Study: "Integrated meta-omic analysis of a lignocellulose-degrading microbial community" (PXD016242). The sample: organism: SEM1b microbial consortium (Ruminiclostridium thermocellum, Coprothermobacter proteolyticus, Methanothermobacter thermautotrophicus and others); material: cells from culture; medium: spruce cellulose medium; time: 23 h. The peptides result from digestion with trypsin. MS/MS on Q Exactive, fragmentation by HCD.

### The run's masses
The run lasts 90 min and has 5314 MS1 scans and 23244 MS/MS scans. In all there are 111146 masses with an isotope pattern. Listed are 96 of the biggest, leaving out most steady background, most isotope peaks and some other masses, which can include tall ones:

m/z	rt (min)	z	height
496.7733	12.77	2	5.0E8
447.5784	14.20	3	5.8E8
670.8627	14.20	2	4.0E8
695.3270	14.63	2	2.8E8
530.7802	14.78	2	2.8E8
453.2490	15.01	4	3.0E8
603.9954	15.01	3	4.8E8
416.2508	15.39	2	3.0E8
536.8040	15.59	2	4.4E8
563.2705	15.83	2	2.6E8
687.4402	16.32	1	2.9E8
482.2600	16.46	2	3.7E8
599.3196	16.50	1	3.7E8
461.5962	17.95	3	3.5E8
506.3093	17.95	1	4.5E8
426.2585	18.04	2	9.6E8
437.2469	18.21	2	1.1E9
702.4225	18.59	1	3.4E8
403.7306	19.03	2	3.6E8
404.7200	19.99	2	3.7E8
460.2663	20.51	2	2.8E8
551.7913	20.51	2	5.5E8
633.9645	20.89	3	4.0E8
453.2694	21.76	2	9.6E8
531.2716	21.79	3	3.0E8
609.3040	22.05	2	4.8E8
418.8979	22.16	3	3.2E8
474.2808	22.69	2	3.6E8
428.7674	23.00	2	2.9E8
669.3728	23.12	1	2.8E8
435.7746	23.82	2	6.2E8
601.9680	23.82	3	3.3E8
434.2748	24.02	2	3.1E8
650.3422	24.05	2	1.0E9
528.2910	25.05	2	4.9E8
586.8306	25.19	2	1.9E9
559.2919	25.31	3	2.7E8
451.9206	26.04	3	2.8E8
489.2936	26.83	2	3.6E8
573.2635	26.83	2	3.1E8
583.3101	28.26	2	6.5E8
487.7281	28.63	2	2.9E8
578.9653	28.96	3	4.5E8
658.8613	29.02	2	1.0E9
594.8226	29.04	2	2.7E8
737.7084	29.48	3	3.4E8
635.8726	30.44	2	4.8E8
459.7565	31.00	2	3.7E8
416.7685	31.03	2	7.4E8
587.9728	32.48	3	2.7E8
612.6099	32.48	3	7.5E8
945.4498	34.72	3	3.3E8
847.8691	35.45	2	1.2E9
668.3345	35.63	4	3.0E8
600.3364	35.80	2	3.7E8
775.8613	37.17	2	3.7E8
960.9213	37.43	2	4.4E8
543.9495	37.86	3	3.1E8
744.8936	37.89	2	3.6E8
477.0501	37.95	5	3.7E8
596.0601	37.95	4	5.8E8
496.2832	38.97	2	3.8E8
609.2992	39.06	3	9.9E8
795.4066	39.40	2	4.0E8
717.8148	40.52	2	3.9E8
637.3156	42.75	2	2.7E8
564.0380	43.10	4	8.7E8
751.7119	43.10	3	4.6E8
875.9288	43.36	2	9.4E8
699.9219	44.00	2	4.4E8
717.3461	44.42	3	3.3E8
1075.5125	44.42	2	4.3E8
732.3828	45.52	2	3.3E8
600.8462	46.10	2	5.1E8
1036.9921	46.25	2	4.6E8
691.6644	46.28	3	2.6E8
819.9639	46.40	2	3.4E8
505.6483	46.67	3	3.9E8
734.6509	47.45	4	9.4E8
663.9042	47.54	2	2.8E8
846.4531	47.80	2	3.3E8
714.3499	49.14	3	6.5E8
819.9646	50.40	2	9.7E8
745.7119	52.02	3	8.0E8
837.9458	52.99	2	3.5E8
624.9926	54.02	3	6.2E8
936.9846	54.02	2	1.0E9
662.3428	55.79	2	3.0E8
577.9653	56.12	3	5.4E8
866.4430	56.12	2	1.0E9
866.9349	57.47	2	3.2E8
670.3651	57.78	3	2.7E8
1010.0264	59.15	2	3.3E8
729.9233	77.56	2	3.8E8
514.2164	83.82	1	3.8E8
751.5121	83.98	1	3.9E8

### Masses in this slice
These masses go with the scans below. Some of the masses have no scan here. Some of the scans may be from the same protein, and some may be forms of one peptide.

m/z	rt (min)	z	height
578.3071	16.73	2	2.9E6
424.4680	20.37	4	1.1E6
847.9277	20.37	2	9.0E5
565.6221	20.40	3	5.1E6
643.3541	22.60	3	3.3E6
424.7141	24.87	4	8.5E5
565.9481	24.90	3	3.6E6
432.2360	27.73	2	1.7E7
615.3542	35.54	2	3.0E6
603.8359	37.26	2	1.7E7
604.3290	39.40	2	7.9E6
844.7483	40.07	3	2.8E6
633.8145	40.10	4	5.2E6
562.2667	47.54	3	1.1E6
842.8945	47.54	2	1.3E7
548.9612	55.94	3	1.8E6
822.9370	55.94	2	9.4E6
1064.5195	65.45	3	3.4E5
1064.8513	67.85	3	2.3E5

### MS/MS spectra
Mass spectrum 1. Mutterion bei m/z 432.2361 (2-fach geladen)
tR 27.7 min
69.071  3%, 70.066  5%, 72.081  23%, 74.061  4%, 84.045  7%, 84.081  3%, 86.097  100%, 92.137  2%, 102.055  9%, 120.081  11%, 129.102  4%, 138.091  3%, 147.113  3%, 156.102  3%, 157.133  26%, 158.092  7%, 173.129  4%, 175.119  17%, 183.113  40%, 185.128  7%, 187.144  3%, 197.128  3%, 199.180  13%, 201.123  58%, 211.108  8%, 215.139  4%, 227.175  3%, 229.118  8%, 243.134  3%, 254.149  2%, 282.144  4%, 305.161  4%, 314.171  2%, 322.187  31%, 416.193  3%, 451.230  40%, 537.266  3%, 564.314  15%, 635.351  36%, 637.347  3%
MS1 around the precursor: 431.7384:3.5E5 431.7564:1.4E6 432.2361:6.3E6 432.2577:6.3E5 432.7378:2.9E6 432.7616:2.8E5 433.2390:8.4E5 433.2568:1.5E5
Sequence: EVAIEFR [very strong]
Protein: LL-diaminopimelate aminotransferase (dapL, A3DK17, Acetivibrio thermocellus)
Fragment annotation: V immonium (72.081) | E-H2O immonium (84.045) | L/I immonium (86.097) | a1 (102.055) | F immonium (120.081) | internal AI-CO (157.133) | y1-NH3 (158.092) | y1 (175.119) | internal AI (185.128) | a2 (201.123) | b2-H2O (211.108) | internal IE-CO (215.139) | b2 (229.118) | internal IE (243.134) | b3-H2O (282.144) | y2-NH3 (305.161) | internal AIE (314.171) | y2 (322.187) | y3 (451.230) | y4 (564.314) | y5 (635.351)

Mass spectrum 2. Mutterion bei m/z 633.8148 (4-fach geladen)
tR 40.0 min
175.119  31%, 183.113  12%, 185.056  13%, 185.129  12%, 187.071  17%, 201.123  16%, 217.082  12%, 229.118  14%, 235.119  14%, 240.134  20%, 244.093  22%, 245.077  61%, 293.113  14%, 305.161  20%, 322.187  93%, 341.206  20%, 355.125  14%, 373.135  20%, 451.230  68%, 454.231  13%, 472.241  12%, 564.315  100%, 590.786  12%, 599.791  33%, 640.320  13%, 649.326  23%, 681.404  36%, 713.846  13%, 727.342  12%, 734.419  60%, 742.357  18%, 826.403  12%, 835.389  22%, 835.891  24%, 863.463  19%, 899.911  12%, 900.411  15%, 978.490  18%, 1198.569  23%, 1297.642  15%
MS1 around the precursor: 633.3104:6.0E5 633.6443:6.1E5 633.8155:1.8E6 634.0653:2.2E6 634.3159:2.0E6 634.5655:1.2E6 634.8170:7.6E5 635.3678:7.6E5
Compared with scan 1, this peptide measures about 1668.77 Da heavier. Recurring here: scan 1's y1, y2, y3 and y4.
Sequence: EKDVPHSIYEVEGADEVAIEFR [very strong]
Protein: LL-diaminopimelate aminotransferase (dapL, A3DK17, Acetivibrio thermocellus)
Fragment annotation: y1 (175.119) | internal SI-H2O (183.113) | internal AI (185.129) | internal EG (187.071) | internal SI (201.123) | internal DE-CO (217.082) | internal EV (229.118) | internal PH (235.119) | b2-H2O (240.134) | internal GAD (244.093) | internal DE (245.077) | internal YE (293.113) | y2-NH3 (305.161) | y2 (322.187) | internal EGAD (373.135) | y3 (451.230) | b4-H2O (454.231) | b4 (472.241) | y4 (564.315) | b10-H2O 2+ (590.786) | b10 2+ (599.791) | b11-H2O 2+ (640.320) | b11 2+ (649.326) | b12 2+ (713.846) | internal PHSIYE (727.342) | y6 (734.419) | b13 2+ (742.357) | b15 2+ (835.389) | b15 2+ isotope (835.891) | y7 (863.463) | b16 2+ (899.911) | b16 2+ isotope (900.411) | y8 (978.490) | b10 (1198.569) | b11 (1297.642)

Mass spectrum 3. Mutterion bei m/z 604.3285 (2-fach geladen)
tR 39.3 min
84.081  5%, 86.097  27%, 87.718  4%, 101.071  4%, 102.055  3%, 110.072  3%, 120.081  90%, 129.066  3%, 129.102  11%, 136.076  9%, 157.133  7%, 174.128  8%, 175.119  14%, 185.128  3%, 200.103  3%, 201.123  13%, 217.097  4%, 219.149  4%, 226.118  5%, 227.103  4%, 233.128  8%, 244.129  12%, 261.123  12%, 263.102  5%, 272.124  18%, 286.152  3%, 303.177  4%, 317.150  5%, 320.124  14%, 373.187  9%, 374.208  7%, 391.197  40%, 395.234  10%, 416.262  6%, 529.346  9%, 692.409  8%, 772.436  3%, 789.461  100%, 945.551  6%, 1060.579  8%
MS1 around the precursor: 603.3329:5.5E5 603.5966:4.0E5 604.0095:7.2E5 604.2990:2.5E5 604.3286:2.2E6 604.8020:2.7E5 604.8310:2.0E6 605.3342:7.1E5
Sequence: FN[Deamidated]GVPYIIQR [very strong]
Protein: LL-diaminopimelate aminotransferase (dapL, A3DK17, Acetivibrio thermocellus)
Fragment annotation: L/I immonium (86.097) | Q immonium (101.071) | F immonium (120.081) | Y immonium (136.076) | y1 (175.119) | internal PY-CO (233.128) | internal PY (261.123) | b2 (263.102) | internal N[Deamidated]GV (272.124) | y2-NH3 (286.152) | y2 (303.177) | b3 (320.124) | internal PYI (374.208) | y6 2+ (395.234) | y3 (416.262) | y4 (529.346) | y5 (692.409) | y6-NH3 (772.436) | y6 (789.461) | y8 (945.551) | y9 (1060.579)

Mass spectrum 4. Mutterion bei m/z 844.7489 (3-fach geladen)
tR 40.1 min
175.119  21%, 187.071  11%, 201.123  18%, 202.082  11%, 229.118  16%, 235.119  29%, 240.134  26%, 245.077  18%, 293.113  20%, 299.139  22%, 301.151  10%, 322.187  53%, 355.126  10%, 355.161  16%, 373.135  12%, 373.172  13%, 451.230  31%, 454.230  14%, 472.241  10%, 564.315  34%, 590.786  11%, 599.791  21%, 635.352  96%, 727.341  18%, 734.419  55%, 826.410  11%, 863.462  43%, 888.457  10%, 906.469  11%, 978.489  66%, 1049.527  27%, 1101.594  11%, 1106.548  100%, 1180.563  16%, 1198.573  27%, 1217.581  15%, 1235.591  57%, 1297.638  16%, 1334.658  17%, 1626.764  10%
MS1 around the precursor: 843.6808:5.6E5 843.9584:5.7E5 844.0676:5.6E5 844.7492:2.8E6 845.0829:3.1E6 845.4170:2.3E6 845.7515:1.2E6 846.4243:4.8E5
Same neutral mass as scan 2, at another charge and at about the same time. The peaks in common include that scan's b11, y1, y2, y3, y4, y6, y7 and y8.
Sequence: EKDVPHSIYEVEGADEVAIEFR [very strong]
Protein: LL-diaminopimelate aminotransferase (dapL, A3DK17, Acetivibrio thermocellus)
Fragment annotation: y1 (175.119) | internal EG (187.071) | internal SI (201.123) | internal EV (229.118) | internal PH (235.119) | b2-H2O (240.134) | internal DE (245.077) | internal YE (293.113) | y2 (322.187) | b3-H2O (355.161) | internal EGAD (373.135) | b3 (373.172) | y3 (451.230) | b4-H2O (454.230) | b4 (472.241) | y4 (564.315) | b10-H2O 2+ (590.786) | b10 2+ (599.791) | y5 (635.352) | internal PHSIYE (727.341) | y6 (734.419) | y7 (863.462) | b8-H2O (888.457) | b8 (906.469) | y8 (978.489) | y9 (1049.527) | y10 (1106.548) | b10-H2O (1180.563) | b10 (1198.573) | y11-H2O (1217.581) | y11 (1235.591) | b11 (1297.638) | y12 (1334.658) | y14 (1626.764)

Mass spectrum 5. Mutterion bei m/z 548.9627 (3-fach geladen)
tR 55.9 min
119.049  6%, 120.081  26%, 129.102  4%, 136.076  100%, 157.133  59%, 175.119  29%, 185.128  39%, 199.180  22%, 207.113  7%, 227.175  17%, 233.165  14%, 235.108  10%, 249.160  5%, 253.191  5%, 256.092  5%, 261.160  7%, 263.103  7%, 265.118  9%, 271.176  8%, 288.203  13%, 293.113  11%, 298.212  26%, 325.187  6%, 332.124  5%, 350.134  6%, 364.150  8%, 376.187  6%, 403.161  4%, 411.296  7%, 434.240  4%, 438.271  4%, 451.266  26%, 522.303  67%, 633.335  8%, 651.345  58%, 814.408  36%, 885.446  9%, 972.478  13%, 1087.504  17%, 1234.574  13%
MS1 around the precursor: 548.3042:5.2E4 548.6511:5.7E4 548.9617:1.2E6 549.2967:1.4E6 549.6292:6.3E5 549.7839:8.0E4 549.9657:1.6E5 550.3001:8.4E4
Sequence: AIILFDSAYEAYIR [very strong]
Protein: LL-diaminopimelate aminotransferase (dapL, A3DK17, Acetivibrio thermocellus)
Fragment annotation: F immonium (120.081) | Y immonium (136.076) | a2 (157.133) | y1 (175.119) | b2 (185.128) | internal II-CO (199.180) | internal AY-CO (207.113) | internal II (227.175) | internal LF-CO (233.165) | internal AY (235.108) | internal LF (261.160) | internal FD (263.103) | internal YE-CO (265.118) | y2-NH3 (271.176) | y2 (288.203) | internal YE (293.113) | b3 (298.212) | internal FDS-H2O (332.124) | internal FDS (350.134) | internal AYE (364.150) | internal LFD (376.187) | b4 (411.296) | y3-NH3 (434.240) | y3 (451.266) | y4 (522.303) | y5-H2O (633.335) | y5 (651.345) | y6 (814.408) | y7 (885.446) | y8 (972.478) | y9 (1087.504) | y10 (1234.574)

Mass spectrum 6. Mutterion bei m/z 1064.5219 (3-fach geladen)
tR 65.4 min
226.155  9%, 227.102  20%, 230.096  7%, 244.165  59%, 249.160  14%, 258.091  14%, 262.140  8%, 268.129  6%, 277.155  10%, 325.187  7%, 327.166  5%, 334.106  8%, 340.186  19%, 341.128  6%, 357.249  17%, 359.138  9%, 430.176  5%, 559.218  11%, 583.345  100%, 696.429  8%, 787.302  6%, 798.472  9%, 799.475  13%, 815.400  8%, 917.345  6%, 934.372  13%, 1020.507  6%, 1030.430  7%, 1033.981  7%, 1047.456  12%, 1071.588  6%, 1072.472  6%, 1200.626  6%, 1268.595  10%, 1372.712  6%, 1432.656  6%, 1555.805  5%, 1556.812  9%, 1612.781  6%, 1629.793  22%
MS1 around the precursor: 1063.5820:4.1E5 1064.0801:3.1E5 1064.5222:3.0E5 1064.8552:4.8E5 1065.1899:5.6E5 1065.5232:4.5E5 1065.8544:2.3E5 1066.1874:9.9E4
Sequence: YLANGYFENITYLPC[Carbamidomethyl]TAENNFIPELPK [strong]
Protein: LL-diaminopimelate aminotransferase (dapL, A3DK17, Acetivibrio thermocellus)
Fragment annotation: y2-H2O (226.155) | internal PE (227.102) | internal PC[Carbamidomethyl]-CO (230.096) | y2 (244.165) | a2 (249.160) | internal PC[Carbamidomethyl] (258.091) | b2 (277.155) | internal IPE (340.186) | internal PC[Carbamidomethyl]T-H2O (341.128) | y3 (357.249) | internal PC[Carbamidomethyl]T (359.138) | internal PC[Carbamidomethyl]TA (430.176) | internal PC[Carbamidomethyl]TAE (559.218) | y5 (583.345) | y6 (696.429) | y14 2+ (815.400) | y9 (1071.588) | b9 (1072.472) | y10 (1200.626) | b11-H2O (1268.595) | y12 (1372.712) | y14-NH3 (1612.781) | y14 (1629.793)

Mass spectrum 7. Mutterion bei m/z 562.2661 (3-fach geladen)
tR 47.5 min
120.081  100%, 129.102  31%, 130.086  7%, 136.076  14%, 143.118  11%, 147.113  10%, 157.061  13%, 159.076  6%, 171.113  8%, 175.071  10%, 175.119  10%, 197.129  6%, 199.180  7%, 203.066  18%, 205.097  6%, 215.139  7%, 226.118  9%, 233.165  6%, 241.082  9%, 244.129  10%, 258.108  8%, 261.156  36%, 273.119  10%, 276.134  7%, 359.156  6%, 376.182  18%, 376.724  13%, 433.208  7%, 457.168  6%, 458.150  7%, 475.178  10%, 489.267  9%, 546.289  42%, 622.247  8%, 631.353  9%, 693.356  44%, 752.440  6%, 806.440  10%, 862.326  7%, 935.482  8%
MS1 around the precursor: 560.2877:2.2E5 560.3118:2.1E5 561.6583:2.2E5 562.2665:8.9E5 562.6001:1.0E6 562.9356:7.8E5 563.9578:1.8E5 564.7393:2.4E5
Sequence: SDTGNFQEIFGLDNK [very strong]
Protein: LL-diaminopimelate aminotransferase (dapL, A3DK17, Acetivibrio thermocellus)
Fragment annotation: F immonium (120.081) | y1-H2O (129.102) | y1-NH3 (130.086) | internal GL-CO (143.118) | y1 (147.113) | internal TG (159.076) | internal GL (171.113) | a2 (175.071) | b2 (203.066) | internal FG (205.097) | y2-NH3 (244.129) | internal QE (258.108) | y2 (261.156) | internal TGN (273.119) | internal FQ (276.134) | y3-NH3 (359.156) | y3 (376.182) | internal FGLD (433.208) | b5-H2O (457.168) | b5-NH3 (458.150) | b5 (475.178) | y4 (489.267) | y5 (546.289) | b6 (622.247) | y6 (693.356) | y7 (806.440) | b8-NH3 (862.326) | y8 (935.482)

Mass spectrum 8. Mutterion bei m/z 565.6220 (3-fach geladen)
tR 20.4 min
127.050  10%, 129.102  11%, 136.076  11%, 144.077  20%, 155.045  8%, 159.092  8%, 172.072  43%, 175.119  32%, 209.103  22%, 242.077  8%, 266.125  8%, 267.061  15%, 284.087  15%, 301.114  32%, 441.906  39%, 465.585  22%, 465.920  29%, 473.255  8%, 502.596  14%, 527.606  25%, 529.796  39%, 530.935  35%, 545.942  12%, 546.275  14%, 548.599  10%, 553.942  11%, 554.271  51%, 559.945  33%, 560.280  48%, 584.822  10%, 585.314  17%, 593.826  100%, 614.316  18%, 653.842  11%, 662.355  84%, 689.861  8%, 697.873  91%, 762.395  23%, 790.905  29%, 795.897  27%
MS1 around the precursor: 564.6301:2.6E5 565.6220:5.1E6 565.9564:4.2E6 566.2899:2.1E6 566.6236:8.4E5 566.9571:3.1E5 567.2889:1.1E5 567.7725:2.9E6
Sequence: NGEAHQLNSLWNRR [very strong]
Protein: LL-diaminopimelate aminotransferase (dapL, A3DK17, Acetivibrio thermocellus)
Fragment annotation: a2 (144.077) | b2-NH3 (155.045) | W immonium (159.092) | b2 (172.072) | y1 (175.119) | internal AH (209.103) | internal HQ (266.125) | b3-NH3 (284.087) | b3 (301.114) | y11 3+ (465.585) | y11 3+ isotope (465.920) | y7 2+ (473.255) | y13 3+ (527.606) | y8 2+ (529.796) | precursor-NH3 3+ (559.945) | precursor-NH3 3+ isotope (560.280) | y9-H2O 2+ (584.822) | y9-NH3 2+ (585.314) | y9 2+ (593.826) | y4-NH3 (614.316) | y10-NH3 2+ (653.842) | y10 2+ (662.355) | y11 2+ (697.873) | y12 2+ (762.395) | y13 2+ (790.905)

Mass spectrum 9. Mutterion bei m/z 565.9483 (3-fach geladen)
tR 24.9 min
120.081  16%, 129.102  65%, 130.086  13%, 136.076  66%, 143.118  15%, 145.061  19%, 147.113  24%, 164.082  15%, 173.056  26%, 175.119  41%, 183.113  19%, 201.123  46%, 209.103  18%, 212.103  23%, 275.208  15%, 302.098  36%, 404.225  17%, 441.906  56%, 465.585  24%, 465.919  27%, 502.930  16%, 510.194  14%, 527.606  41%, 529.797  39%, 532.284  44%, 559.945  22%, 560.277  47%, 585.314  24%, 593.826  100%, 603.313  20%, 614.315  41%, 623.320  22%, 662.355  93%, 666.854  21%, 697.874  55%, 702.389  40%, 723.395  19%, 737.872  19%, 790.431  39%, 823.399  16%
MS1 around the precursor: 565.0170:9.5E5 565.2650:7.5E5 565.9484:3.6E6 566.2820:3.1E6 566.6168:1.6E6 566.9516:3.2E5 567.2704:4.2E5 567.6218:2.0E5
Against scan 8, the neutral mass is about 0.98 Da heavier. The peaks in common include that scan's y1, y8 2+, y9 2+, y10 2+, y11 2+, y11 3+ and y13 3+. Moved by the same mass: that scan's b2 to 173.056, b3 to 302.098.
Sequence: N[Deamidated]GEAHQLNSLWNRR [strong]
Protein: LL-diaminopimelate aminotransferase (dapL, A3DK17, Acetivibrio thermocellus)
Fragment annotation: a2 (145.061) | b2 (173.056) | y1 (175.119) | internal SL-H2O (183.113) | internal SL (201.123) | internal AH (209.103) | b3 (302.098) | y11 3+ (465.585) | y11 3+ isotope (465.919) | b5 (510.194) | y13 3+ (527.606) | y8 2+ (529.797) | precursor-H2O 3+ (559.945) | precursor-NH3 3+ (560.277) | y9-NH3 2+ (585.314) | y9 2+ (593.826) | y4-NH3 (614.315) | y10 2+ (662.355) | y11 2+ (697.874)

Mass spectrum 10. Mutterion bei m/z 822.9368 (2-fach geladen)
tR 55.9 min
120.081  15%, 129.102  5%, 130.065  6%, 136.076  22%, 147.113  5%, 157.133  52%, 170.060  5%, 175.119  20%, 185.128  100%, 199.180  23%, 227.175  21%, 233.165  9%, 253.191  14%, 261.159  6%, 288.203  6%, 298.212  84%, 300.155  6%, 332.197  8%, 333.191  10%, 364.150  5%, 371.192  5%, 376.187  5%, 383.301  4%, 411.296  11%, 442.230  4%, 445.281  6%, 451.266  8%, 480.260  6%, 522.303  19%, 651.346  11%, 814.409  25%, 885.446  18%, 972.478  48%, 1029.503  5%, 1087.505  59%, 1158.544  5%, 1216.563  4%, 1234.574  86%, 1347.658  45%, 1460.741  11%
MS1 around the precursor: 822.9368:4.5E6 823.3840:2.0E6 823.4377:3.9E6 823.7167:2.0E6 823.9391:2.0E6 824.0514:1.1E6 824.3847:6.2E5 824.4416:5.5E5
The same neutral mass as scan 5, at another charge and at about the same time. Shared peaks include scan 5's y3, y4, y5, y6, y7, y8, y9 and y10.
Sequence: AIILFDSAYEAYIR [very strong]
Protein: LL-diaminopimelate aminotransferase (dapL, A3DK17, Acetivibrio thermocellus)
Fragment annotation: F immonium (120.081) | Y immonium (136.076) | a2 (157.133) | y1 (175.119) | b2 (185.128) | internal II-CO (199.180) | internal II (227.175) | internal LF-CO (233.165) | internal LF (261.159) | y2 (288.203) | b3 (298.212) | internal AYE (364.150) | internal LFD (376.187) | a4 (383.301) | b4 (411.296) | y3 (451.266) | y4 (522.303) | y5 (651.346) | y6 (814.409) | y7 (885.446) | y8 (972.478) | y9 (1087.505) | y10-H2O (1216.563) | y10 (1234.574) | y11 (1347.658) | y12 (1460.741)

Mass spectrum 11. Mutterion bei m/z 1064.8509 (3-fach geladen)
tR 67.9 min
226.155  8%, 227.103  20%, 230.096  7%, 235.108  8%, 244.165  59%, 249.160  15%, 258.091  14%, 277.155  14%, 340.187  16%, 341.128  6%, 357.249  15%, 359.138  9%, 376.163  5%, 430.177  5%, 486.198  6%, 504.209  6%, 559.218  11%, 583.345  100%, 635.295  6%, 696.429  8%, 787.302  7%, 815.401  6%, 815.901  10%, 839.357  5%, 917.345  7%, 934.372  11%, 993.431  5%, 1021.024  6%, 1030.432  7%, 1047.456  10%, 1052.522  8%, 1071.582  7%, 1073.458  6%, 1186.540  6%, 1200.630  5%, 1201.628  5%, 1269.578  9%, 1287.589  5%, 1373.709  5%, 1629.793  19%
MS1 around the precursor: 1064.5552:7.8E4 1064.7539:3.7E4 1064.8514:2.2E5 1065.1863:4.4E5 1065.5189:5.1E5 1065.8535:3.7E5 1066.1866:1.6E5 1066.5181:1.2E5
Compared with scan 6, this peptide measures about 0.99 Da heavier. Recurring here: that scan's y2, y3, y5, y6, y9, y10, y14 and y14 2+. Shifted by that mass: scan 6's b9 to 1073.458.
Sequence: YLAN[Deamidated]GYFENITYLPC[Carbamidomethyl]TAENNFIPELPK [moderate]; alternatively YLANGYFEN[Deamidated]ITYLPC[Carbamidomethyl]TAENNFIPELPK [very weak]
The doubt is over which residue is modified.
Protein: LL-diaminopimelate aminotransferase (dapL, A3DK17, Acetivibrio thermocellus)
Fragment annotation, assuming the first: y2-H2O (226.155) | internal PE (227.103) | internal PC[Carbamidomethyl]-CO (230.096) | y2 (244.165) | a2 (249.160) | internal PC[Carbamidomethyl] (258.091) | b2 (277.155) | internal IPE (340.187) | internal PC[Carbamidomethyl]T-H2O (341.128) | y3 (357.249) | internal PC[Carbamidomethyl]T (359.138) | internal NNF (376.163) | internal PC[Carbamidomethyl]TA (430.177) | internal PC[Carbamidomethyl]TAE (559.218) | y5 (583.345) | y6 (696.429) | y14 2+ (815.401) | y14 2+ isotope (815.901) | y9 (1071.582) | b9 (1073.458) | b10 (1186.540) | y10 (1200.630) | y10 isotope (1201.628) | b11-H2O (1269.578) | b11 (1287.589) | y14 (1629.793)

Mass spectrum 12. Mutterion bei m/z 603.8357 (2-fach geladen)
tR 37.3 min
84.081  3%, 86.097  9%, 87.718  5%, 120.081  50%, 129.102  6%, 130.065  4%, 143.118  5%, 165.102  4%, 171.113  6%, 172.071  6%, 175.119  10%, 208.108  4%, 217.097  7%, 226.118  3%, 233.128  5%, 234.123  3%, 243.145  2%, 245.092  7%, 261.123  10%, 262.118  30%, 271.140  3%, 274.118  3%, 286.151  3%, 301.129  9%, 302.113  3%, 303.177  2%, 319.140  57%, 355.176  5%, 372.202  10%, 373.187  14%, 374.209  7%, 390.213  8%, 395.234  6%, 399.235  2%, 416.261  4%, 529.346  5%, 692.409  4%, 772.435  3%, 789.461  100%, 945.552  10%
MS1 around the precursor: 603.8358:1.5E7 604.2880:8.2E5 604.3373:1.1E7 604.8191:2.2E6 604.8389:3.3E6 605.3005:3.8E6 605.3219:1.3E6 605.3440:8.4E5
Relative to scan 3, the neutral mass is about 0.99 Da lighter. Shared peaks include that scan's y1, y2, y3, y4, y5, y6, y6 2+ and y8. Shifted by that mass: that scan's b2 to 262.118, b3 to 319.140.
Sequence: FNGVPYIIQR [very strong]
Protein: LL-diaminopimelate aminotransferase (dapL, A3DK17, Acetivibrio thermocellus)
Fragment annotation: L/I immonium (86.097) | F immonium (120.081) | internal NG (172.071) | y1 (175.119) | internal PY-CO (233.128) | a2 (234.123) | b2-NH3 (245.092) | internal PY (261.123) | b2 (262.118) | internal NGV (271.140) | y2-NH3 (286.151) | b3-H2O (301.129) | b3-NH3 (302.113) | y2 (303.177) | b3 (319.140) | internal PYI (374.209) | y6 2+ (395.234) | y3-NH3 (399.235) | y3 (416.261) | y4 (529.346) | y5 (692.409) | y6-NH3 (772.435) | y6 (789.461) | y8 (945.552)

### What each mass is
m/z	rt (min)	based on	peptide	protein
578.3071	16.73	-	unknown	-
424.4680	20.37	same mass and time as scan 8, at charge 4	NGEAHQLNSLWNRR	dapL
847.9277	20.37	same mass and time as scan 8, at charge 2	NGEAHQLNSLWNRR	dapL
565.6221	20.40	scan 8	NGEAHQLNSLWNRR	dapL
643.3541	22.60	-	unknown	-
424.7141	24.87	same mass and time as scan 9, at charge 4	N[Deamidated]GEAHQLNSLWNRR	dapL
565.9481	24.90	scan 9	N[Deamidated]GEAHQLNSLWNRR	dapL
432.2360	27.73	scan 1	EVAIEFR	dapL
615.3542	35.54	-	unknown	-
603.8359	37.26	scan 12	FNGVPYIIQR	dapL
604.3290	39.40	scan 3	FN[Deamidated]GVPYIIQR	dapL
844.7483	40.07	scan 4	EKDVPHSIYEVEGADEVAIEFR	dapL
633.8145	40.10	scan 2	EKDVPHSIYEVEGADEVAIEFR	dapL
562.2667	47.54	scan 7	SDTGNFQEIFGLDNK	dapL
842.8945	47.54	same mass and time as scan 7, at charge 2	SDTGNFQEIFGLDNK	dapL
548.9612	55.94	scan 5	AIILFDSAYEAYIR	dapL
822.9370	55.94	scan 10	AIILFDSAYEAYIR	dapL
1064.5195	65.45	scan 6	YLANGYFENITYLPC[Carbamidomethyl]TAENNFIPELPK	dapL
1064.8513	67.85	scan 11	YLAN[Deamidated]GYFENITYLPC[Carbamidomethyl]TAENNFIPELPK (site uncertain)	dapL

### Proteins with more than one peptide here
- Scans 1, 2, 3, 4, 5, 6, 7, 8, 9, 10, 11 and 12: 7 peptides of LL-diaminopimelate aminotransferase (dapL, A3DK17, Acetivibrio thermocellus). These scans cover residues 110-124, 148-174, 210-245, 273-286 and 291-300 of its 410 residues.